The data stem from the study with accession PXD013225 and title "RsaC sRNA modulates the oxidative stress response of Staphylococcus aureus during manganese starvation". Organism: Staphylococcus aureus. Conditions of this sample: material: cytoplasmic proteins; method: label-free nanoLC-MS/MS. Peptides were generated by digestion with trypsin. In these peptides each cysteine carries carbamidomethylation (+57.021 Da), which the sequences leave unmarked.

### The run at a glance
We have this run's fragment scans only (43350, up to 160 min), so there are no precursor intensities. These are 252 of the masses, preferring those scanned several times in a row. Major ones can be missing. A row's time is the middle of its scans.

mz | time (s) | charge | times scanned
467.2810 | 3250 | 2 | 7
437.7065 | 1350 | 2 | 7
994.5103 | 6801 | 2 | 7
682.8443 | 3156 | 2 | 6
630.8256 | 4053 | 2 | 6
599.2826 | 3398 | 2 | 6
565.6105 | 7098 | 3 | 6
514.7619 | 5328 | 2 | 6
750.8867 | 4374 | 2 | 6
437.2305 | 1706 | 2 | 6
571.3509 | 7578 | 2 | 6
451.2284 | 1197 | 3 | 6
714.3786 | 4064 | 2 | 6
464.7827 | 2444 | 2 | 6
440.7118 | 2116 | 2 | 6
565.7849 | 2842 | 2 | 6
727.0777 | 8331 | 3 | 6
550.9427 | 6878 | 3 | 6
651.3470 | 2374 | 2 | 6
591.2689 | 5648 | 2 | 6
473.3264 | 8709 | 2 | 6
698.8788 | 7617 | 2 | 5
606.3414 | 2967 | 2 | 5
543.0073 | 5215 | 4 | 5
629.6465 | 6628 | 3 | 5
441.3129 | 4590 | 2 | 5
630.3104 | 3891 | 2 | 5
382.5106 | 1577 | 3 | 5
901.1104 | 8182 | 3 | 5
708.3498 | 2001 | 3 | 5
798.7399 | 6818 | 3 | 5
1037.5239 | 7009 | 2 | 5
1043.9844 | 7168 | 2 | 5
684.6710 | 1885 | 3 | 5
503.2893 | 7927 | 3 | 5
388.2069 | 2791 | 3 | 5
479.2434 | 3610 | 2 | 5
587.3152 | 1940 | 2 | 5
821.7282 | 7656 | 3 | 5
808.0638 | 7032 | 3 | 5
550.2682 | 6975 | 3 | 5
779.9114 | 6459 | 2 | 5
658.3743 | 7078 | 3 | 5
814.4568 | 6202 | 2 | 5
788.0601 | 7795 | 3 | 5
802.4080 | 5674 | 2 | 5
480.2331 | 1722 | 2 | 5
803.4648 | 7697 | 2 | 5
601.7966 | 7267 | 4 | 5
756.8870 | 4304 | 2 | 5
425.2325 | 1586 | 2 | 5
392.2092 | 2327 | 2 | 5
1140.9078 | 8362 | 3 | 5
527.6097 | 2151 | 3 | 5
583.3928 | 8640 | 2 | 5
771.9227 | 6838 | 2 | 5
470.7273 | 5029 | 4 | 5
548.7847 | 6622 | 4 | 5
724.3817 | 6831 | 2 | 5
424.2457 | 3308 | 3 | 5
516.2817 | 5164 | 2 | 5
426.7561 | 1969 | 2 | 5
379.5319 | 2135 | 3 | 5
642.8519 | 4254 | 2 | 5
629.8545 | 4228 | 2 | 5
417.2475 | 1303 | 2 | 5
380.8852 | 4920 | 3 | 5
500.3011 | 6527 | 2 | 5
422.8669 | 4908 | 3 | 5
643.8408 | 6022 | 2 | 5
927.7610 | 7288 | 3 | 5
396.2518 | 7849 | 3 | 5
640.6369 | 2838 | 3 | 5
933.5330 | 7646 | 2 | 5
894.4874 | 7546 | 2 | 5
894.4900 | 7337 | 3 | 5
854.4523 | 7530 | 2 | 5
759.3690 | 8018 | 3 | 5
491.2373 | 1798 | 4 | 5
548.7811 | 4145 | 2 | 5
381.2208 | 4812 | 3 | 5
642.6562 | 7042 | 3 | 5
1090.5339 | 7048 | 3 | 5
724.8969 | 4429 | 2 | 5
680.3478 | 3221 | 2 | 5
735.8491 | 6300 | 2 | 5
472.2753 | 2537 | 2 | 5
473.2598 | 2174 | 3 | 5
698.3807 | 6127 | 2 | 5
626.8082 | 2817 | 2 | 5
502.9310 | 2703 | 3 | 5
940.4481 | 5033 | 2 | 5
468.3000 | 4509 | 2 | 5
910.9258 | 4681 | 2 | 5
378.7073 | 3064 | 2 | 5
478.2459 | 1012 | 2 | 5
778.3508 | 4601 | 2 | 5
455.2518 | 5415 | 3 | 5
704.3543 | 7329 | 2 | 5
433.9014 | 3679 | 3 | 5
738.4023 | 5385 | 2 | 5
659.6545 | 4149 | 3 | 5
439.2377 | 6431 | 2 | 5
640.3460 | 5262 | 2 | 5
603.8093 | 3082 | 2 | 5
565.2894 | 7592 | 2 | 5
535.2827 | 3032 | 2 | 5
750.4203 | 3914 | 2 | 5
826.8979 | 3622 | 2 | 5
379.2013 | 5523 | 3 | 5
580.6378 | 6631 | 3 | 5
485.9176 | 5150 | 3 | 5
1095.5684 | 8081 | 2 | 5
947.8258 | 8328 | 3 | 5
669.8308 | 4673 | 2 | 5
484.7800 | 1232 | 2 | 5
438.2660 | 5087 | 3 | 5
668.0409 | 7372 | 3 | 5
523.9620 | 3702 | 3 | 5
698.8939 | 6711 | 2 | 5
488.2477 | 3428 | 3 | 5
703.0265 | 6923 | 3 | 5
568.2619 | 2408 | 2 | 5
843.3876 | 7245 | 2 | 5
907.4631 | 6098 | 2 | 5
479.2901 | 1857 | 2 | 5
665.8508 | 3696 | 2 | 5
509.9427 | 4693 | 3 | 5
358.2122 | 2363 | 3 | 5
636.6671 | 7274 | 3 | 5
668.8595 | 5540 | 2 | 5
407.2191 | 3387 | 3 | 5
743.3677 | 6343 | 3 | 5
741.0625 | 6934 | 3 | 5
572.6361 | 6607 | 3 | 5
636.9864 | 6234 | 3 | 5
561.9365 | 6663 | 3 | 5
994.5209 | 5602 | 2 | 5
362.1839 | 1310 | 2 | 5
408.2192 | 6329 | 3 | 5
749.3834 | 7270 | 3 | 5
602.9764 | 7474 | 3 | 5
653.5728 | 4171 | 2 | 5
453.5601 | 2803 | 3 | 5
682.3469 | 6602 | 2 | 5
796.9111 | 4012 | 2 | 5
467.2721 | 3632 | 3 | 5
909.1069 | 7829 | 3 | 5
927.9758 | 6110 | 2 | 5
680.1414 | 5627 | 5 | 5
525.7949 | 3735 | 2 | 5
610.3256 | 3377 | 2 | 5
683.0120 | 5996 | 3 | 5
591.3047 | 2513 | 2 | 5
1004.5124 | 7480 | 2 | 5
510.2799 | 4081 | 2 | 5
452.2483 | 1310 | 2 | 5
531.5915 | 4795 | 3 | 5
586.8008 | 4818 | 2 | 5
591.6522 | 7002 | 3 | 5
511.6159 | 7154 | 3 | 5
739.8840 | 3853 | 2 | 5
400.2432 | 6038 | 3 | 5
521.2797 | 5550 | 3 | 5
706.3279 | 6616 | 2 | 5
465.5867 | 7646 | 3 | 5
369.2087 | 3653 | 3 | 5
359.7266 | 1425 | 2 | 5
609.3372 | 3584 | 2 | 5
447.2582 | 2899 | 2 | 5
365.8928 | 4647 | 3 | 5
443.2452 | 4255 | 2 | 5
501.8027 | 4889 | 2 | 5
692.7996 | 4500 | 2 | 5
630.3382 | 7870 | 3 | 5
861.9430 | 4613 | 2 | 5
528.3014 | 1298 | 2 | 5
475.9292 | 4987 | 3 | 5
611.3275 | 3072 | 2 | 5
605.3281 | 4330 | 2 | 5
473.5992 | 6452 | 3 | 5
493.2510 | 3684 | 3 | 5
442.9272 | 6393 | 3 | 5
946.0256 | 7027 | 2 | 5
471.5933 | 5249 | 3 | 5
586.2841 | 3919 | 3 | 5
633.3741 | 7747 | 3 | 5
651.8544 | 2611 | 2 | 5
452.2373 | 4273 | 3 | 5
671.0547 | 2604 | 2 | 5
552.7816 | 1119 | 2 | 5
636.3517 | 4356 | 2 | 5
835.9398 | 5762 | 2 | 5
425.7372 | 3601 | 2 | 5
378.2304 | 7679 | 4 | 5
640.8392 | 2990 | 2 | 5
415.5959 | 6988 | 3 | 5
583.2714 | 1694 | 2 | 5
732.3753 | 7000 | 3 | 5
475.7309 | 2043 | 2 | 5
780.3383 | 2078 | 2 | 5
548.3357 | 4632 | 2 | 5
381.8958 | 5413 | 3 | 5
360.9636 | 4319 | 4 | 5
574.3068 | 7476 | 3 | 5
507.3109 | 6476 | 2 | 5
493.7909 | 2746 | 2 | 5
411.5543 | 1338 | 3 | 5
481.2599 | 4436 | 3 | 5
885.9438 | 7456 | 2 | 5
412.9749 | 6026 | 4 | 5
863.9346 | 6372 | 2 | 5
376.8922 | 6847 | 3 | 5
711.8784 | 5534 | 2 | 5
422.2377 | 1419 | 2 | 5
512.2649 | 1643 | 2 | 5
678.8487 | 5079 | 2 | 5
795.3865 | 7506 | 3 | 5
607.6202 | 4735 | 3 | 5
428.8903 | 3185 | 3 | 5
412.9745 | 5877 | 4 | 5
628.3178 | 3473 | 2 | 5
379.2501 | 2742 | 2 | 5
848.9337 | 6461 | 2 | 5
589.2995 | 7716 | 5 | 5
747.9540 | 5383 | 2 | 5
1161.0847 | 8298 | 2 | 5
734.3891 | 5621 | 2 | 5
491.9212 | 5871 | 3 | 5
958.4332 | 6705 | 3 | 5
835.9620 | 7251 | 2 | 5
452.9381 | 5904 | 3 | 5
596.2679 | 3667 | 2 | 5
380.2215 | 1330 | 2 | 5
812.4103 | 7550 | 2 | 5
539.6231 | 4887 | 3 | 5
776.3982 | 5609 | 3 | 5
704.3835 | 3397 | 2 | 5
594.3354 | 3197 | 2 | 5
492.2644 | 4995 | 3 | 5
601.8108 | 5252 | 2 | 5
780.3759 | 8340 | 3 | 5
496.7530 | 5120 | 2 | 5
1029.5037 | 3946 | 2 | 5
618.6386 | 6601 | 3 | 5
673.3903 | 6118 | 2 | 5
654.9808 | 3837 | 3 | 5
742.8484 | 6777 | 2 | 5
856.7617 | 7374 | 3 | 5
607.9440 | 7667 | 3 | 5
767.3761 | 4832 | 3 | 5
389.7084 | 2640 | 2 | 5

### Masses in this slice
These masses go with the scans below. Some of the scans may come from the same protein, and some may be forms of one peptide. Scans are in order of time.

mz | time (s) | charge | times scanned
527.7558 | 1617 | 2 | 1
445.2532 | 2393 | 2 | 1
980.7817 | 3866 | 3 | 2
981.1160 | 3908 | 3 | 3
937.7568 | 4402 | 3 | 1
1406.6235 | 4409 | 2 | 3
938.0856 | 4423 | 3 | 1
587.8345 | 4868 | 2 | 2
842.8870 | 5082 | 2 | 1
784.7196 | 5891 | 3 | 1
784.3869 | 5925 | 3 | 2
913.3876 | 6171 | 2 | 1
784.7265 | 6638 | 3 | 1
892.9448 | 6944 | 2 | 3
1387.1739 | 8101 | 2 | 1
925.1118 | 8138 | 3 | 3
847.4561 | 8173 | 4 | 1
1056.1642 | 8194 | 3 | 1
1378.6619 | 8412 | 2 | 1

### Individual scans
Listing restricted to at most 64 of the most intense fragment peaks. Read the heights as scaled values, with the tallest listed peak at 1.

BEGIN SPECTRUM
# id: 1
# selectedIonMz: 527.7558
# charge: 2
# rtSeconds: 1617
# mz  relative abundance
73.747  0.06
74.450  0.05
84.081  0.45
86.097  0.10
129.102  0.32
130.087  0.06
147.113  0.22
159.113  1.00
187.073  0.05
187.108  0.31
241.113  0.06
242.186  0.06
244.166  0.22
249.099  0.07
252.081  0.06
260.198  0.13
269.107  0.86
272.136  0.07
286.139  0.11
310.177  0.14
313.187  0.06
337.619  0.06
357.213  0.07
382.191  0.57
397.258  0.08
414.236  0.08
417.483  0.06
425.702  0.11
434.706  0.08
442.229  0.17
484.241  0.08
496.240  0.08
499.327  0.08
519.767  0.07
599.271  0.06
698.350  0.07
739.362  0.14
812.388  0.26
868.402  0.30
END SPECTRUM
Peaks accounted for: 147.113 y1; 310.177 y2; 496.240 y4; 739.362 y6; 868.402 y7; 434.706 y7²⁺; 484.241 y8²⁺; 187.108 b2; 129.102 y1-H2O; 130.087 y1-NH3; 425.702 y7-H2O²⁺; 599.271 b6-NH3; 159.113 a2; 84.081 K-NH3 immonium
Leading candidate: SVEDKGEYK, firm, 99%
Protein: Thioredoxin reductase (trxB, P66010)

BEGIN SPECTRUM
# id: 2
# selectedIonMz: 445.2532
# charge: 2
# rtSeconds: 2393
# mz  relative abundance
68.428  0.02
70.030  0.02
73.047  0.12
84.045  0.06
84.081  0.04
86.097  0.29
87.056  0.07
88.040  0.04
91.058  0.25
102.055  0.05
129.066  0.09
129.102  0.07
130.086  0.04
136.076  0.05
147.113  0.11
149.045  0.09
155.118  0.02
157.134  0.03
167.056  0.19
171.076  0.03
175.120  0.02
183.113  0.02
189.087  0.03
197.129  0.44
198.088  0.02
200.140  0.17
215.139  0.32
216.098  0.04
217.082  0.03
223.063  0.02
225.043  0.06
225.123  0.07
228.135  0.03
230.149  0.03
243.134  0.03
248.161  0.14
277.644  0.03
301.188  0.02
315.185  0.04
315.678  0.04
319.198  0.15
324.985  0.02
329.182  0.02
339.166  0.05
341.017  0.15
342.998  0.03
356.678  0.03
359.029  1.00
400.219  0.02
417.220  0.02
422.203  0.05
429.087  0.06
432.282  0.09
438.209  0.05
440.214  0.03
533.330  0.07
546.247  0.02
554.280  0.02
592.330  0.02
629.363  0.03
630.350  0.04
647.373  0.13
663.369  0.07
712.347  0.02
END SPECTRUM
Peaks accounted for: 147.113 y1; 248.161 y2; 319.198 y3; 432.282 y4; 533.330 y5; 647.373 y6; 243.134 b2; 129.102 y1-H2O; 130.086 y1-NH3; 230.149 y2-H2O; 301.188 y3-H2O; 629.363 y6-H2O; 630.350 y6-NH3; 315.185 y6-H2O²⁺; 315.678 y6-NH3²⁺; 225.123 b2-H2O; 339.166 b3-H2O; 440.214 b4-H2O; 554.280 b5-NH3; 102.055 a1; 215.139 a2; 329.182 a3; 400.219 NTLA internal; 84.045 E-H2O immonium; 84.081 K-NH3 immonium; 86.097 L/I immonium; 87.056 N immonium
Leading candidate: EINTLATK, firm, 99%
Protein: Dihydrolipoamide acetyltransferase component of pyruvate dehydrogenase complex (bmfBB, A0A2I7Y567)

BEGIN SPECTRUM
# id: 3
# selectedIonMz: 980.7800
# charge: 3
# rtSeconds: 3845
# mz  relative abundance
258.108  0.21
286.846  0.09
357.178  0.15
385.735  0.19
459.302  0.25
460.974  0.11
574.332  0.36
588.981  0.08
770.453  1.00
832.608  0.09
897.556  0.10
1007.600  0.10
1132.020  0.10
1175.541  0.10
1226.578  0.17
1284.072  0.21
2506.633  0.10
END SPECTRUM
Peaks accounted for: 459.302 y4; 574.332 y5; 770.453 y7; 385.735 y7²⁺; 1132.020 y21²⁺; 1175.541 y22²⁺; 258.108 b3-H2O; 357.178 b4-H2O
Leading candidate: STSVDTSSNQSSEDNSENSTIPVN(deam)GVRK, tentative, 60%; alternatively something else, tentative, 40%
Protein: Dihydrolipoamide acetyltransferase component of pyruvate dehydrogenase complex (bmfBB, A0A2I7Y567), if the peptide is right

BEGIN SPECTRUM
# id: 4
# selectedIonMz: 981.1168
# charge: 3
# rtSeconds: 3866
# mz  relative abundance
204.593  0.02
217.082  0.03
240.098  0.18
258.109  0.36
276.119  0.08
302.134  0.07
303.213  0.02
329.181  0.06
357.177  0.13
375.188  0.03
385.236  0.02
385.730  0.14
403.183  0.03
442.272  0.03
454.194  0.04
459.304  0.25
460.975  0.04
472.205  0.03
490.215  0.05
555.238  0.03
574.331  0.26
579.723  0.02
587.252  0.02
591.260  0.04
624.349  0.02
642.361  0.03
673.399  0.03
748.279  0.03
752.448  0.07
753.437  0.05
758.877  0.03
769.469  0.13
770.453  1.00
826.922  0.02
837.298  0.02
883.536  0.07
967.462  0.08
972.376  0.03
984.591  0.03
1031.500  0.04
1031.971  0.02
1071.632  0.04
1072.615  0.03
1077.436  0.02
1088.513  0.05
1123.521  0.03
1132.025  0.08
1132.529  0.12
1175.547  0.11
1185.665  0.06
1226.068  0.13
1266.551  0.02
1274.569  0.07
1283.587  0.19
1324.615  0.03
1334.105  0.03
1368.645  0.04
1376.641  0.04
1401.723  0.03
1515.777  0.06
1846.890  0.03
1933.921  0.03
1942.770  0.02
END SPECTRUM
Peaks accounted for: 303.213 y2; 459.304 y4; 574.331 y5; 673.399 y6; 770.453 y7; 385.730 y7²⁺; 883.536 y8; 442.272 y8²⁺; 984.591 y9; 1185.665 y11; 1401.723 y13; 1515.777 y14; 1846.890 y17; 1933.921 y18; 967.462 y18²⁺; 1031.500 y19²⁺; 1088.513 y20²⁺; 1132.025 y21²⁺; 1175.547 y22²⁺; 1226.068 y23²⁺; 1283.587 y24²⁺; 1376.641 y26²⁺; 276.119 b3; 375.188 b4; 490.215 b5; 591.260 b6; 1123.521 y21-NH3²⁺; 1274.569 y24-H2O²⁺; 1324.615 y25-NH3²⁺; 258.109 b3-H2O; 357.177 b4-H2O; 472.205 b5-H2O; 1077.436 b11-NH3; 217.082 DT internal; 302.134 SVD internal; 403.183 TSVD internal; 624.349 PVN(deam)GVR internal; 1132.529 y21²⁺ M+1
Leading candidate: STSVDTSSNQSSEDNSENSTIPVN(deam)GVRK isolated at M+1, good, 90%
Protein: Dihydrolipoamide acetyltransferase component of pyruvate dehydrogenase complex (bmfBB, A0A2I7Y567)

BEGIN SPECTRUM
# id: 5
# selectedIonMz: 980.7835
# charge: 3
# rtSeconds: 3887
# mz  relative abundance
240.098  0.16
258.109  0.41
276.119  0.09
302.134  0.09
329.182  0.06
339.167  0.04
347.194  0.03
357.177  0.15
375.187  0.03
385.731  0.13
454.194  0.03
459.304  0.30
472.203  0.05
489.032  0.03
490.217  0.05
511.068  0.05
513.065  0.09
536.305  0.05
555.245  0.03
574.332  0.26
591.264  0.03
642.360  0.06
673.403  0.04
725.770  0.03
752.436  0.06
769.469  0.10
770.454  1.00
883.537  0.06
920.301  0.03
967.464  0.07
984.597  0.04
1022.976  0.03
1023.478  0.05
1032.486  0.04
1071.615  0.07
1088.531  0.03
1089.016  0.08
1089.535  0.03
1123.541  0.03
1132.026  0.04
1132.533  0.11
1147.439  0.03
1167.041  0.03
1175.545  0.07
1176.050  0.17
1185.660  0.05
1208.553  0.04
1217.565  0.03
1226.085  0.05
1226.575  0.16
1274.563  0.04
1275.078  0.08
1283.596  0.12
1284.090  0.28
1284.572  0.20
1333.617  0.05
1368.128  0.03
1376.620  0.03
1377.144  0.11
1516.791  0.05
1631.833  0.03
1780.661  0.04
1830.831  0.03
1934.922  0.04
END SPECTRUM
Peaks accounted for: 459.304 y4; 574.332 y5; 673.403 y6; 770.454 y7; 385.731 y7²⁺; 883.537 y8; 984.597 y9; 1071.615 y10; 536.305 y10²⁺; 1185.660 y11; 967.464 y18²⁺; 1088.531 y20²⁺; 1132.026 y21²⁺; 1175.545 y22²⁺; 1226.085 y23²⁺; 1283.596 y24²⁺; 1376.620 y26²⁺; 276.119 b3; 375.187 b4; 490.217 b5; 591.264 b6; 1022.976 y19-NH3²⁺; 1167.041 y22-NH3²⁺; 1217.565 y23-NH3²⁺; 1274.563 y24-H2O²⁺; 1275.078 y24-NH3²⁺; 1368.128 y26-NH3²⁺; 258.109 b3-H2O; 357.177 b4-H2O; 472.203 b5-H2O; 347.194 a4; 302.134 SVD internal; 1023.478 y19-NH3²⁺ M+1; 1176.050 y22²⁺ M+1; 1284.090 y24²⁺ M+1
Leading candidate: STSVDTSSNQSSEDNSENSTIPVN(deam)GVRK, firm, 99%
Protein: Dihydrolipoamide acetyltransferase component of pyruvate dehydrogenase complex (bmfBB, A0A2I7Y567)

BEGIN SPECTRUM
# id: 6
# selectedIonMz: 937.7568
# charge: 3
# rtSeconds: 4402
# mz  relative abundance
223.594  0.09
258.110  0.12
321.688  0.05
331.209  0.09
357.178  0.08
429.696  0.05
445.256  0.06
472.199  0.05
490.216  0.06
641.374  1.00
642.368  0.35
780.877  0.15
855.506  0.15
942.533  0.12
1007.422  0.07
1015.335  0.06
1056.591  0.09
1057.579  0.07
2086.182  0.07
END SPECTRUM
Compared with scan 5, this peptide measures about 129.08 Da lighter. Shared peaks include scan 5's b5. Shifted by that mass: that scan's y5 to 445.256 (y4 here), y7 to 641.374 (y6 here), y9 to 855.506 (y8 here), y10 to 942.533 (y9 here), y11 to 1056.591 (y10 here).
Peaks accounted for: 331.209 y3; 445.256 y4; 641.374 y6; 855.506 y8; 942.533 y9; 1056.591 y10; 490.216 b5; 1007.422 b10; 258.110 b3-H2O; 357.178 b4-H2O; 472.199 b5-H2O
Leading candidate: STSVDTSSNQSSEDNSENSTIPVNGVR, good, 90%
Protein: Dihydrolipoamide acetyltransferase component of pyruvate dehydrogenase complex (bmfBB, A0A2I7Y567)

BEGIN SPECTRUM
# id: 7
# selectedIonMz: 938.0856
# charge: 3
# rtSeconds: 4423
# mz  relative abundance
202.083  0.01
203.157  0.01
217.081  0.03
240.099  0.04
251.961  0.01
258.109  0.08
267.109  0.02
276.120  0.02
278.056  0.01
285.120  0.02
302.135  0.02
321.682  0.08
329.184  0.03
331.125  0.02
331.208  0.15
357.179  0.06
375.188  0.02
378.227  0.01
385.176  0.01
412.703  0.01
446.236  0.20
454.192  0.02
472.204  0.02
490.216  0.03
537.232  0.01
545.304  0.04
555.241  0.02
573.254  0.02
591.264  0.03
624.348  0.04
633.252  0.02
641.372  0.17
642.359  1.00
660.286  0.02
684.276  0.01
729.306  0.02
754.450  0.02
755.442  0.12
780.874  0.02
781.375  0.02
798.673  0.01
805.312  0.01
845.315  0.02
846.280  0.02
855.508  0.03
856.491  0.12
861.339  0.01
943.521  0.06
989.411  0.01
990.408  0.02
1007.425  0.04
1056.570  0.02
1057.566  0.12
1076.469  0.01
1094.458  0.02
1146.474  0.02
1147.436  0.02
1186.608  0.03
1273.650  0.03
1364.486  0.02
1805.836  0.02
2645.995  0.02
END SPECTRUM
Against scan 6, the neutral mass is about 0.99 Da heavier. The peaks in common include that scan's b5, b10 and y3. Moved by the same mass: scan 6's y4 to 446.236, y6 to 642.359, y8 to 856.491, y9 to 943.521, y10 to 1057.566.
Peaks accounted for: 331.208 y3; 446.236 y4; 545.304 y5; 642.359 y6; 321.682 y6²⁺; 755.442 y7; 378.227 y7²⁺; 856.491 y8; 943.521 y9; 1057.566 y10; 1186.608 y11; 1273.650 y12; 276.120 b3; 375.188 b4; 490.216 b5; 591.264 b6; 1007.425 b10; 1094.458 b11; 258.109 b3-H2O; 357.179 b4-H2O; 472.204 b5-H2O; 573.254 b6-H2O; 660.286 b7-H2O; 989.411 b10-H2O; 990.408 b10-NH3; 202.083 SN internal; 217.081 DT internal; 302.135 SVD internal; 331.125 NSE internal
Leading candidate: STSVDTSSNQSSEDNSENSTIPVN(deam)GVR, firm, 99%
Protein: Dihydrolipoamide acetyltransferase component of pyruvate dehydrogenase complex (bmfBB, A0A2I7Y567)

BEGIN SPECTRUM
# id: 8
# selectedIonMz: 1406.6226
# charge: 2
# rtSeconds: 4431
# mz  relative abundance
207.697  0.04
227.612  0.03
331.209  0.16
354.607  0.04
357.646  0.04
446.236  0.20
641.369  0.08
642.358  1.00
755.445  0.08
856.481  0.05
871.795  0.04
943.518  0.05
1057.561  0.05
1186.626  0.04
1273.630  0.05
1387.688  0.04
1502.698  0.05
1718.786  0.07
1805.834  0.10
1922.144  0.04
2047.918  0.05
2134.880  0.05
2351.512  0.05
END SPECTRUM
The same neutral mass as scan 7, at another charge and at about the same time. The peaks in common include scan 7's y4, y6, y7, y8, y9, y10, y11 and y12.
Peaks accounted for: 331.209 y3; 446.236 y4; 642.358 y6; 755.445 y7; 856.481 y8; 943.518 y9; 1057.561 y10; 1186.626 y11; 1273.630 y12; 1387.688 y13; 1502.698 y14; 1718.786 y16; 1805.834 y17; 2047.918 y19
Leading candidate: STSVDTSSNQSSEDNSENSTIPVN(deam)GVR, firm, 99%
Protein: Dihydrolipoamide acetyltransferase component of pyruvate dehydrogenase complex (bmfBB, A0A2I7Y567)

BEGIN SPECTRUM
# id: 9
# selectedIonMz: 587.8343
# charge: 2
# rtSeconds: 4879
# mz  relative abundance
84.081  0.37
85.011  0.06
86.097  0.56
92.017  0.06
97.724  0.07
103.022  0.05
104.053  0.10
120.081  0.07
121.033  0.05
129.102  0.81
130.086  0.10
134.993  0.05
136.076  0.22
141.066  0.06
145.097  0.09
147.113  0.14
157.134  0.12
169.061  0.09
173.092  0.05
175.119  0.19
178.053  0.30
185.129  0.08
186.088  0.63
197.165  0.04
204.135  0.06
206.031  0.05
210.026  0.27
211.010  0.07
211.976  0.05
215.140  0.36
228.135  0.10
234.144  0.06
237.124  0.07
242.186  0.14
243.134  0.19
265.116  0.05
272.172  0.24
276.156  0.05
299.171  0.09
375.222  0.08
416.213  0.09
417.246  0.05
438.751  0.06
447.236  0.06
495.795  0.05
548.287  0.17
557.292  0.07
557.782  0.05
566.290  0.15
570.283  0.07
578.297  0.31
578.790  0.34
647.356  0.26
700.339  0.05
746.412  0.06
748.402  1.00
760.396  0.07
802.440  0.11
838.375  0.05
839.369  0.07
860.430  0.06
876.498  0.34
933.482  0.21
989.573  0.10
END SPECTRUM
Peaks accounted for: 175.119 y1; 417.246 y3; 548.287 y4; 647.356 y5; 748.402 y6; 876.498 y7; 438.751 y7²⁺; 989.573 y8; 186.088 b2; 299.171 b3; 169.061 b2-NH3; 84.081 K-NH3 immonium; 86.097 L/I immonium; 104.053 M immonium
Leading candidate: ANLKTVMIER, firm, 99%
Protein: Thioredoxin reductase (trxB, P66010)

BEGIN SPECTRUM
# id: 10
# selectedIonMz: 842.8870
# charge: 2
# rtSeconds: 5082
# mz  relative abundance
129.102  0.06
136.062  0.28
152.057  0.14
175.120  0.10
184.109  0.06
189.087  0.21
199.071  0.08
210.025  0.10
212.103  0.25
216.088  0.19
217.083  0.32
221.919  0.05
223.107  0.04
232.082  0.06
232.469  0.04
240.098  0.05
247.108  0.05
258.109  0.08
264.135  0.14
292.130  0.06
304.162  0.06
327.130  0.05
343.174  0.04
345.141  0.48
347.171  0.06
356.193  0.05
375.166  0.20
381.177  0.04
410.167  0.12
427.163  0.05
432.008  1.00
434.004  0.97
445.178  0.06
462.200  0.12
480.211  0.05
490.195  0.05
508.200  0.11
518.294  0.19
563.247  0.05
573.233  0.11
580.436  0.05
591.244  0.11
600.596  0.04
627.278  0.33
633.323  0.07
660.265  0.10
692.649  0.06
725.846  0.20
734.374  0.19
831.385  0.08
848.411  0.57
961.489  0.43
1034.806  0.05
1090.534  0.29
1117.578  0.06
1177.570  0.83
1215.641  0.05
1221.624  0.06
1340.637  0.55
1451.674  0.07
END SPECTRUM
Peaks accounted for: 175.120 y1; 304.162 y2; 518.294 y4; 633.323 y5; 734.374 y6; 848.411 y7; 961.489 y8; 1090.534 y9; 1177.570 y10; 1340.637 y11; 217.083 b2; 345.141 b3; 508.200 b4; 831.385 y7-NH3; 1451.674 y12-NH3; 725.846 y12-H2O²⁺; 199.071 b2-H2O; 327.130 b3-H2O; 490.195 b4-H2O; 189.087 a2; 480.211 a4; 240.098 EQ-H2O internal; 258.109 EQ internal; 264.135 QY-CO internal; 292.130 QY internal
Leading candidate: SEQYSEINTDTLER, firm, 99%
Protein: ArsR family transcriptional regulator (rzcA, O85142)

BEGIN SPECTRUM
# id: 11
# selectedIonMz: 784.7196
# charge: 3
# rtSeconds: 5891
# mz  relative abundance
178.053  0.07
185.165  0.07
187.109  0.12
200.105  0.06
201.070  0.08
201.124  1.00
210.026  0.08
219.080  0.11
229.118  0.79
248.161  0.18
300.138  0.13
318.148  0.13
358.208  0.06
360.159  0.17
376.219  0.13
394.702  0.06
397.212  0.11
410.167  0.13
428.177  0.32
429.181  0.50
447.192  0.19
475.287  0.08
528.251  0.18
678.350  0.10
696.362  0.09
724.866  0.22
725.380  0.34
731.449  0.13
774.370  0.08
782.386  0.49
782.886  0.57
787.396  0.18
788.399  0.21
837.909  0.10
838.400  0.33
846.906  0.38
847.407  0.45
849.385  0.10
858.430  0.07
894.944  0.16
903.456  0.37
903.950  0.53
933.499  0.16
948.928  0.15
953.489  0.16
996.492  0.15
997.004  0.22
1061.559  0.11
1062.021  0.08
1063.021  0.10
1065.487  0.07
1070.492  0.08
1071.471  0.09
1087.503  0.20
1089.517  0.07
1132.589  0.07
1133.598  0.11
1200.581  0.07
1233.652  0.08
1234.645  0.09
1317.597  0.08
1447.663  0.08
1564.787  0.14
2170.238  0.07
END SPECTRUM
Peaks accounted for: 248.161 y2; 376.219 y3; 475.287 y4; 731.449 y6; 933.499 y8; 1061.559 y9; 1132.589 y10; 1233.652 y11; 696.362 y13²⁺; 724.866 y14²⁺; 782.386 y15²⁺; 846.906 y16²⁺; 903.456 y17²⁺; 996.492 y19²⁺; 1062.021 y20²⁺; 229.118 b2; 360.159 b3; 447.192 b4; 358.208 y3-H2O; 837.909 y16-H2O²⁺; 838.400 y16-NH3²⁺; 894.944 y17-NH3²⁺; 429.181 b4-H2O; 528.251 b5-H2O; 201.124 a2; 187.109 SV internal; 200.105 AQ internal; 201.070 MS-H2O internal; 219.080 MS internal; 300.138 MSV-H2O internal; 318.148 MSV internal; 782.886 y15²⁺ M+1; 847.407 y16²⁺ M+1; 903.950 y17²⁺ M+1; 1133.598 y10 M+1; 1234.645 y11 M+1
Leading candidate: DIMSVIEN(deam)GGTTAQSDKQVQTK isolated at M+1, good, 90%
Protein: Dihydrolipoamide acetyltransferase component of pyruvate dehydrogenase complex (bmfBB, A0A2I7Y567)

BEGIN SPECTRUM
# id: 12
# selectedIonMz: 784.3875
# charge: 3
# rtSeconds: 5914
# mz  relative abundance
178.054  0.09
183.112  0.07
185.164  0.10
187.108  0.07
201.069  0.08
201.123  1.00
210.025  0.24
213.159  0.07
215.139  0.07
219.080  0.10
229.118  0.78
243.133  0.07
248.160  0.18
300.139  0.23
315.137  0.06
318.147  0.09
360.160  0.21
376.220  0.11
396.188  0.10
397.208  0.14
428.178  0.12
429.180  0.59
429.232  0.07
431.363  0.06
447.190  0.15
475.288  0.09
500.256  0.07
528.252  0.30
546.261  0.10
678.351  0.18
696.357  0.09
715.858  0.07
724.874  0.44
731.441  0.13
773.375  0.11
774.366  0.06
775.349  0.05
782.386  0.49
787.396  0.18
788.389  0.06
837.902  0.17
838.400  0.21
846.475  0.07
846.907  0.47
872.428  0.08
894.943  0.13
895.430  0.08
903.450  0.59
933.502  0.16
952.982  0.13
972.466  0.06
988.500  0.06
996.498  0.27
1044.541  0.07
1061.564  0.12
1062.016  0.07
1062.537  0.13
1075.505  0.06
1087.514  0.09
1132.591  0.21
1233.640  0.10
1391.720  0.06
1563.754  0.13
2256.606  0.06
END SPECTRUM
Peaks accounted for: 248.160 y2; 376.220 y3; 475.288 y4; 731.441 y6; 846.475 y7; 933.502 y8; 1061.564 y9; 1132.591 y10; 1233.640 y11; 1391.720 y13; 696.357 y13²⁺; 724.874 y14²⁺; 1563.754 y15; 782.386 y15²⁺; 846.907 y16²⁺; 903.450 y17²⁺; 952.982 y18²⁺; 996.498 y19²⁺; 1062.016 y20²⁺; 229.118 b2; 360.160 b3; 447.190 b4; 546.261 b5; 788.389 b7; 1044.541 y9-NH3; 715.858 y14-H2O²⁺; 773.375 y15-H2O²⁺; 837.902 y16-H2O²⁺; 838.400 y16-NH3²⁺; 894.943 y17-NH3²⁺; 429.180 b4-H2O; 528.252 b5-H2O; 201.123 a2; 185.164 VI-CO internal; 187.108 SV internal; 201.069 MS-H2O internal; 213.159 VI internal; 215.139 IE-CO internal; 219.080 MS internal; 243.133 IE internal; 300.139 MSV-H2O internal; 318.147 MSV internal; 429.232 SVIE internal
Leading candidate: DIMSVIEN(deam)GGTTAQSDKQVQTK, firm, 99%
Protein: Dihydrolipoamide acetyltransferase component of pyruvate dehydrogenase complex (bmfBB, A0A2I7Y567)

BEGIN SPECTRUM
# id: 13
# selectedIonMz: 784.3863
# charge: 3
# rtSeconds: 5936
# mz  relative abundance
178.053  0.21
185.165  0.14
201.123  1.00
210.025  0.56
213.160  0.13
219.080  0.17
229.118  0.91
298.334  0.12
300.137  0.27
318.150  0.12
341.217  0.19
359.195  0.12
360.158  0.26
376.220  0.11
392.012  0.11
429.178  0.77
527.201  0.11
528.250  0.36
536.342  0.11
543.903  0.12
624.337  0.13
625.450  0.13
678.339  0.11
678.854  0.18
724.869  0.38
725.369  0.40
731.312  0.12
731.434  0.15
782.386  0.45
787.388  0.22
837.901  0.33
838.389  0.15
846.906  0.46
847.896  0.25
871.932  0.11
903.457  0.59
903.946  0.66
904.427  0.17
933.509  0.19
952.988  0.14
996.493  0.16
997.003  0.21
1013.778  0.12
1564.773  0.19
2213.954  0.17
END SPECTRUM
The same precursor as scan 12 and at about the same time. The peaks in common include that scan's y6, y8, y14²⁺, y15²⁺, y16²⁺, y17²⁺, y18²⁺ and y19²⁺.
Peaks accounted for: 376.220 y3; 731.434 y6; 933.509 y8; 724.869 y14²⁺; 782.386 y15²⁺; 846.906 y16²⁺; 903.457 y17²⁺; 952.988 y18²⁺; 996.493 y19²⁺; 229.118 b2; 360.158 b3; 359.195 y3-NH3; 837.901 y16-H2O²⁺; 838.389 y16-NH3²⁺; 429.178 b4-H2O; 528.250 b5-H2O; 201.123 a2; 185.165 VI-CO internal; 213.160 VI internal; 219.080 MS internal; 300.137 MSV-H2O internal; 318.150 MSV internal; 725.369 y14²⁺ M+1; 997.003 y19²⁺ M+1
Leading candidate: DIMSVIEN(deam)GGTTAQSDKQVQTK, good, 90%
Protein: Dihydrolipoamide acetyltransferase component of pyruvate dehydrogenase complex (bmfBB, A0A2I7Y567)

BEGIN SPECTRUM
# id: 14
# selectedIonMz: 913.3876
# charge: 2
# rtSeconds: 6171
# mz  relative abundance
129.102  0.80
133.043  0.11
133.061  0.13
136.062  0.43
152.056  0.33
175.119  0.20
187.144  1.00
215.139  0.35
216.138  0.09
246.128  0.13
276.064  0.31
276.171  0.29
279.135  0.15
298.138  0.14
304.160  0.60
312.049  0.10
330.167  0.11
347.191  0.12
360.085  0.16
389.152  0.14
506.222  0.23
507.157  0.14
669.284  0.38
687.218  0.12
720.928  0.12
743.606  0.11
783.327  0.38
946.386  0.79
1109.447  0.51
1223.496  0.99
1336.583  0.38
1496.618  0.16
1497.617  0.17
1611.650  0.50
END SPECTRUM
Peaks accounted for: 175.119 y1; 304.160 y2; 506.222 y4; 669.284 y5; 783.327 y6; 946.386 y7; 1109.447 y8; 1223.496 y9; 1336.583 y10; 1496.618 y11; 1611.650 y12; 215.139 b2; 330.167 b3; 187.144 a2; 276.064 DC internal; 389.152 IDC internal; 133.043 C(cam) immonium; 1497.617 y11 M+1
Leading candidate: TIDCLNYYNYSDER, firm, 99%
Protein: Probable nicotinate-nucleotide adenylyltransferase (nadD, A0A2X2JV03)

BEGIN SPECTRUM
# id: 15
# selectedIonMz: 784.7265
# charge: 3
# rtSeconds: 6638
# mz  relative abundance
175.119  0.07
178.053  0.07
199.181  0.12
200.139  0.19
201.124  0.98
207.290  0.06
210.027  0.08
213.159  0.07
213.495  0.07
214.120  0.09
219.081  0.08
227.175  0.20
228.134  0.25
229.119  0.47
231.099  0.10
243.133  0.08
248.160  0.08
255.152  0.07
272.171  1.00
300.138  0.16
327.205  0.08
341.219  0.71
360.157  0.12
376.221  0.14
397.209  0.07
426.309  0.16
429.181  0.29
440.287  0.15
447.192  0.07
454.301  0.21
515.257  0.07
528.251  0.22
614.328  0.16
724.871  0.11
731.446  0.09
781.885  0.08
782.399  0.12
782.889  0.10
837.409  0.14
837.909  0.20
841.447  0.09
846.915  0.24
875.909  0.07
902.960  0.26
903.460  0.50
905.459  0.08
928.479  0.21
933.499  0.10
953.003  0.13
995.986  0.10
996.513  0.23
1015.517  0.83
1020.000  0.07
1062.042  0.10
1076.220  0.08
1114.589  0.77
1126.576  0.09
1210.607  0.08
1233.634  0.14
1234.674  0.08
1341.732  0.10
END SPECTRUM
Peaks accounted for: 248.160 y2; 376.221 y3; 731.446 y6; 933.499 y8; 1233.634 y11; 724.871 y14²⁺; 781.885 y15²⁺; 902.960 y17²⁺; 995.986 y19²⁺; 229.119 b2; 360.157 b3; 447.192 b4; 1114.589 y10-H2O; 837.409 y16-H2O²⁺; 837.909 y16-NH3²⁺; 429.181 b4-H2O; 528.251 b5-H2O; 201.124 a2; 903.460 y17²⁺ M+1
Leading candidate: DIMSVIENGGTTAQSDKQVQTK isolated at M+2, good, 90%; alternatively DIMSVIEN(deam)GGTTAQSDKQVQTK isolated at M+1, speculative, 5%
A deamidated peptide is hard to tell from a heavier isotope of the unmodified one.
Protein: Dihydrolipoamide acetyltransferase component of pyruvate dehydrogenase complex (bmfBB, A0A2I7Y567)

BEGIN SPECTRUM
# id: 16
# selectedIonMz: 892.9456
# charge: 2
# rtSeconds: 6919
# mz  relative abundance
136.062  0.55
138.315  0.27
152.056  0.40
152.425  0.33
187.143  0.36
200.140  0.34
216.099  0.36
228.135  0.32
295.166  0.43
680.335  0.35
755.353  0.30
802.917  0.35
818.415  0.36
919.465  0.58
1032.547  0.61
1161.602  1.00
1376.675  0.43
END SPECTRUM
Peaks accounted for: 295.166 y2; 818.415 b6; 919.465 b7; 1032.547 b8; 1376.675 b11; 680.335 b11-NH3²⁺; 200.140 NI-CO internal; 216.099 NT internal; 228.135 NI internal
Leading candidate: QRIEQYTLENTNIY, good, 90%
Protein: Dihydrolipoamide acetyltransferase component of pyruvate dehydrogenase complex (bmfBB, A0A2I7Y567)

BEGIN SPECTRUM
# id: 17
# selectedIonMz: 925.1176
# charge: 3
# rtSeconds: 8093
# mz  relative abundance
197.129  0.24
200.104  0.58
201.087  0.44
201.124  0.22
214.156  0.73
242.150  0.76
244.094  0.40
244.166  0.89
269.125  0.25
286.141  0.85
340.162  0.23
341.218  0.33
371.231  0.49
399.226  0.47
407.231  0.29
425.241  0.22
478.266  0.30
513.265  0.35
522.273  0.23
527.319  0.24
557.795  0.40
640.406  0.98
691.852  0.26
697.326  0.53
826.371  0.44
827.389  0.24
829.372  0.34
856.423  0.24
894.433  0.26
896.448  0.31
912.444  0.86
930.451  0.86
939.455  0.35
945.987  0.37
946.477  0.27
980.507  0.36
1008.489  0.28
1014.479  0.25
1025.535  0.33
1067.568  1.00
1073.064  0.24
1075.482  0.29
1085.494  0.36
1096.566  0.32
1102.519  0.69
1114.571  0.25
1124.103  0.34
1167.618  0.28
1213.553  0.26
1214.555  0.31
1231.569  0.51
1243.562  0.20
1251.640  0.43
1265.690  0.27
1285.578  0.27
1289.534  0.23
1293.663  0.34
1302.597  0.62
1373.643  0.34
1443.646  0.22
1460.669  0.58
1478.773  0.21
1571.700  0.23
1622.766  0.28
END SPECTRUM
Peaks accounted for: 697.326 y6; 826.371 y7; 939.455 y8; 1102.519 y9; 1231.569 y10; 1302.597 y11; 1373.643 y12; 1460.669 y13; 242.150 b2; 341.218 b3; 930.451 b10; 1114.571 b12; 200.104 y2-H2O; 201.087 y2-NH3; 340.162 y6-H2O²⁺; 1085.494 y9-NH3; 1213.553 y10-H2O; 1285.578 y11-NH3; 1443.646 y13-NH3; 1571.700 y14-NH3; 425.241 b4-NH3; 912.444 b10-H2O; 1025.535 b11-H2O; 1096.566 b12-H2O; 214.156 a2; 201.124 VT internal; 244.094 DQ internal; 1214.555 y10-H2O M+1
Leading candidate: QIVTATGDGSIAAQSAAEYIEHLNDQA, good, 90%
Protein: Thioredoxin reductase (trxB, P66010)
Apparently also in the isolation window: VADIKIPTSEIKNITQDQDIHAVPK (3+, m/z 925.18): 244.166 y2; 286.141 b3; 399.226 b4; 527.319 b5; 640.406 b6; 1251.640 y11

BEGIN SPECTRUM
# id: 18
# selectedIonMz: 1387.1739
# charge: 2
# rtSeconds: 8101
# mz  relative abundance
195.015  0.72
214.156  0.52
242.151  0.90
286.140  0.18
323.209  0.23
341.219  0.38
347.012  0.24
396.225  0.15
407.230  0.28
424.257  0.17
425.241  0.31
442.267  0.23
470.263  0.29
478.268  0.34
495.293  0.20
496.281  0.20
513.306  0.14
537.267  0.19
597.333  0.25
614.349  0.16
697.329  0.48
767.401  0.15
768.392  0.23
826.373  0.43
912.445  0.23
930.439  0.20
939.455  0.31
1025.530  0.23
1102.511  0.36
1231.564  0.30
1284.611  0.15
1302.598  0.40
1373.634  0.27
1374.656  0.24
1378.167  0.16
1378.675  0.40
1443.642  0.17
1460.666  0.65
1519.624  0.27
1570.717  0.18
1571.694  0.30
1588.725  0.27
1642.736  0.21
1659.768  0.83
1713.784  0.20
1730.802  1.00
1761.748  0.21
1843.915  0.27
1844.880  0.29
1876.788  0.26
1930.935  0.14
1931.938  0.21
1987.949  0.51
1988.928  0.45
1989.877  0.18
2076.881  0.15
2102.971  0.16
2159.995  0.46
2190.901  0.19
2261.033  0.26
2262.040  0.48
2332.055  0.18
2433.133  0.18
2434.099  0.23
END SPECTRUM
Same neutral mass as scan 17, in a different charge state and at about the same time. Shared peaks include that scan's y6, y7, y8, y9, y10, y11, y12 and y13.
Peaks accounted for: 697.329 y6; 826.373 y7; 939.455 y8; 1102.511 y9; 1231.564 y10; 1302.598 y11; 1373.634 y12; 1460.666 y13; 1588.725 y14; 1659.768 y15; 1730.802 y16; 1930.935 y18; 1987.949 y19; 2102.971 y20; 2159.995 y21; 2261.033 y22; 2332.055 y23; 2433.133 y24; 242.151 b2; 341.219 b3; 442.267 b4; 513.306 b5; 614.349 b6; 1443.642 y13-NH3; 1570.717 y14-H2O; 1571.694 y14-NH3; 1642.736 y15-NH3; 1713.784 y16-NH3; 323.209 b3-H2O; 424.257 b4-H2O; 425.241 b4-NH3; 495.293 b5-H2O; 496.281 b5-NH3; 597.333 b6-NH3; 768.392 b8-H2O; 912.445 b10-H2O; 1025.530 b11-H2O; 214.156 a2; 1378.167 precursor-H2O²⁺; 1378.675 precursor-NH3²⁺; 1931.938 y18 M+1; 2262.040 y22 M+1
Leading candidate: QIVTATGDGSIAAQSAAEYIEHLNDQA, firm, 99%
Protein: Thioredoxin reductase (trxB, P66010)

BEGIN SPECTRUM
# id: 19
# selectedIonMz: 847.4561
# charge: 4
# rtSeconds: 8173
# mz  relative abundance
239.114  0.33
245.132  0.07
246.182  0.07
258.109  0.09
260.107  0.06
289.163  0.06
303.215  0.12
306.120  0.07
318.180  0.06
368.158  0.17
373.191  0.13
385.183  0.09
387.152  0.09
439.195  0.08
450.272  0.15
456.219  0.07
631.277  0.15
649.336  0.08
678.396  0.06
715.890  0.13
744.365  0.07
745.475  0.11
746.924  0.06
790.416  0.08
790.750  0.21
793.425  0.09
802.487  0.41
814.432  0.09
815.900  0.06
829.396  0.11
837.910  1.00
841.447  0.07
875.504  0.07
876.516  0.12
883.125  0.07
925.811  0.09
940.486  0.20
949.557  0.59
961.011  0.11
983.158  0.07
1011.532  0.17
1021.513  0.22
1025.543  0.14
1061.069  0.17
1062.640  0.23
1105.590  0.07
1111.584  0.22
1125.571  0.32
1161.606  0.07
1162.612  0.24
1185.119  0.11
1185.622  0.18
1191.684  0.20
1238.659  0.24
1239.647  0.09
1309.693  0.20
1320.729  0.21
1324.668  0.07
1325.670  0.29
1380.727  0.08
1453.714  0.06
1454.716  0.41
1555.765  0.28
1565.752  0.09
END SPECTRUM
Peaks accounted for: -
Leading candidate: unidentified
Part of the spectrum fits: IMQEEIFGPVVGFVK (2+, m/z 846.96): 245.132 b2; 246.182 y2; 373.191 b3; 450.272 y4; 631.277 b5; 744.365 b6; 802.487 y8; 949.557 y9; 1062.640 y10; 1191.684 y11

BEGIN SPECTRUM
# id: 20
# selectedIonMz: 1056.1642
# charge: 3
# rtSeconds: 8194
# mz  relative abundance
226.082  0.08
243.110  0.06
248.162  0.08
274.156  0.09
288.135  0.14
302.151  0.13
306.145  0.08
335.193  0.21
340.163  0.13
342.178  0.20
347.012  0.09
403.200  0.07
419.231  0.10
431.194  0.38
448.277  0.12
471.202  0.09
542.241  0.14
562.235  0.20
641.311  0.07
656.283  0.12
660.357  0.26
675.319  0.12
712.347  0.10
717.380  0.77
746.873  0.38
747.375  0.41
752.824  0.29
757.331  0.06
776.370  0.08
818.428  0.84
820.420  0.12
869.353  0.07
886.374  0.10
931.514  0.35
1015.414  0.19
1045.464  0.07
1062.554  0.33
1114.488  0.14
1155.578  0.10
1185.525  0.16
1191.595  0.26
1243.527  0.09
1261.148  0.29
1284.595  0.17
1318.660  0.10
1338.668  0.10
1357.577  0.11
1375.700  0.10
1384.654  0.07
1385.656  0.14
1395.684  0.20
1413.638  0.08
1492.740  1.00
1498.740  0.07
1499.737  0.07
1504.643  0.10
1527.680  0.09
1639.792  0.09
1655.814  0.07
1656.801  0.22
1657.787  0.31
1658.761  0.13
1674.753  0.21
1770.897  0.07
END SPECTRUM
Peaks accounted for: 248.162 y2; 335.193 y3; 448.277 y4; 660.357 y6; 717.380 y7; 818.428 y8; 931.514 y9; 1062.554 y10; 1191.595 y11; 1338.668 y12; 1395.684 y13; 1492.740 y14; 746.873 y14²⁺; 641.311 b7; 712.347 b8; 1185.525 b12; 1284.595 b13; 1413.638 b14; 1527.680 b15; 1674.753 b16; 243.110 GGQ internal; 302.151 FPG internal; 340.163 PGGQ internal; 403.200 MITG internal; 431.194 PGFE internal; 471.202 PGGQM internal; 542.241 PGGQMA internal; 562.235 PGFEM internal; 675.319 PGFEMI internal; 747.375 y14²⁺ M+1
Leading candidate: GIPGGQMANTEEVENFPGFEMITGPDLSTK, firm, 99%
Protein: Thioredoxin reductase (trxB, P66010)

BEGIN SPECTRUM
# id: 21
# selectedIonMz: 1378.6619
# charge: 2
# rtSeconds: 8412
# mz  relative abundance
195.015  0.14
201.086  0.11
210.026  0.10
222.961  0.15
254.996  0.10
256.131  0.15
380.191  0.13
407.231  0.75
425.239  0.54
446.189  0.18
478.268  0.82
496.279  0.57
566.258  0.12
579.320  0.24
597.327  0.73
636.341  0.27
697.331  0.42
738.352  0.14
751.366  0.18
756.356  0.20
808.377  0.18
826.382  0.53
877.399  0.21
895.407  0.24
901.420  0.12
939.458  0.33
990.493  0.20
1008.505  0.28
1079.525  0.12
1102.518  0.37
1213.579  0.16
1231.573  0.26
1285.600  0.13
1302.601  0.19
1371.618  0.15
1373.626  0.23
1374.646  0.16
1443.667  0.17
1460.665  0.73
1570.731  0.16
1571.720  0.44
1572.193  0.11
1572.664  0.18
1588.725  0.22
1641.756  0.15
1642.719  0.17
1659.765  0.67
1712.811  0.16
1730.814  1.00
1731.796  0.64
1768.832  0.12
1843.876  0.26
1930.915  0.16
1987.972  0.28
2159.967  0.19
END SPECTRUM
Against scan 17, this peptide measures about 17.02 Da lighter. Shared peaks include that scan's y6, y8, y9, y10, y11, y12 and y13.
Peaks accounted for: 697.331 y6; 939.458 y8; 1102.518 y9; 1231.573 y10; 1302.601 y11; 1373.626 y12; 1460.665 y13; 1588.725 y14; 1659.765 y15; 1730.814 y16; 1843.876 y17; 1987.972 y19; 2159.967 y21; 425.239 b4; 496.279 b5; 597.327 b6; 826.382 b9; 1930.915 b20; 201.086 y2-NH3; 1443.667 y13-NH3; 1570.731 y14-H2O; 1571.720 y14-NH3; 1641.756 y15-H2O; 1642.719 y15-NH3; 1712.811 y16-H2O; 407.231 b4-H2O; 478.268 b5-H2O; 579.320 b6-H2O; 636.341 b7-H2O; 751.366 b8-H2O; 808.377 b9-H2O; 895.407 b10-H2O; 1008.505 b11-H2O; 1079.525 b12-H2O; 380.191 IEH internal
Leading candidate: (pyro)-QIVTATGDGSIAAQSAAEYIEHLNDQA, good, 90%
Protein: Thioredoxin reductase (trxB, P66010)

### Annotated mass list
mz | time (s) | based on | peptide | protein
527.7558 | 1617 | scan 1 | SVEDKGEYK | trxB
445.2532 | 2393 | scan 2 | EINTLATK | bmfBB
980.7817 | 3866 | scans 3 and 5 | STSVDTSSNQSSEDNSENSTIPVN(deam)GVRK | bmfBB
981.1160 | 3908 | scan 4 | STSVDTSSNQSSEDNSENSTIPVN(deam)GVRK isolated at M+1 | bmfBB
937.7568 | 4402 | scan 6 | STSVDTSSNQSSEDNSENSTIPVNGVR | bmfBB
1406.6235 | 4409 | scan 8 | STSVDTSSNQSSEDNSENSTIPVN(deam)GVR | bmfBB
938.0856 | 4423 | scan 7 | STSVDTSSNQSSEDNSENSTIPVN(deam)GVR | bmfBB
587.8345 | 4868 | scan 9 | ANLKTVMIER | trxB
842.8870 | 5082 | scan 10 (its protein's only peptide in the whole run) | SEQYSEINTDTLER | rzcA (rests on one peptide)
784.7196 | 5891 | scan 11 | DIMSVIEN(deam)GGTTAQSDKQVQTK isolated at M+1 | bmfBB
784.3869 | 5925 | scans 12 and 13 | DIMSVIEN(deam)GGTTAQSDKQVQTK | bmfBB
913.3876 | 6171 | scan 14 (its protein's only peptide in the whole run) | TIDCLNYYNYSDER | nadD (rests on one peptide)
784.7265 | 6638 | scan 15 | DIMSVIENGGTTAQSDKQVQTK isolated at M+2 | bmfBB
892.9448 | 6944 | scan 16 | QRIEQYTLENTNIY | bmfBB
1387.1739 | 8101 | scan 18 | QIVTATGDGSIAAQSAAEYIEHLNDQA | trxB
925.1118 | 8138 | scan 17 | QIVTATGDGSIAAQSAAEYIEHLNDQA | trxB
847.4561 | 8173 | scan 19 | unknown | -
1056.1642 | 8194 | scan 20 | GIPGGQMANTEEVENFPGFEMITGPDLSTK | trxB
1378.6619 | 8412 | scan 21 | (pyro)-QIVTATGDGSIAAQSAAEYIEHLNDQA | trxB

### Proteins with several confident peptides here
- Scans 1, 9, 17, 18, 20 and 21: 4 peptides of Thioredoxin reductase (trxB, P66010). These scans cover residues 27-66, 85-93 and 285-311 of its 311 residues.
- Scans 2, 4, 5, 6, 7, 8, 11, 12, 13, 15 and 16: 5 peptides of Dihydrolipoamide acetyltransferase component of pyruvate dehydrogenase complex (bmfBB, A0A2I7Y567). These scans cover residues 155-204, 316-323 and 411-424 of its 424 residues. Scan 3 may belong here too.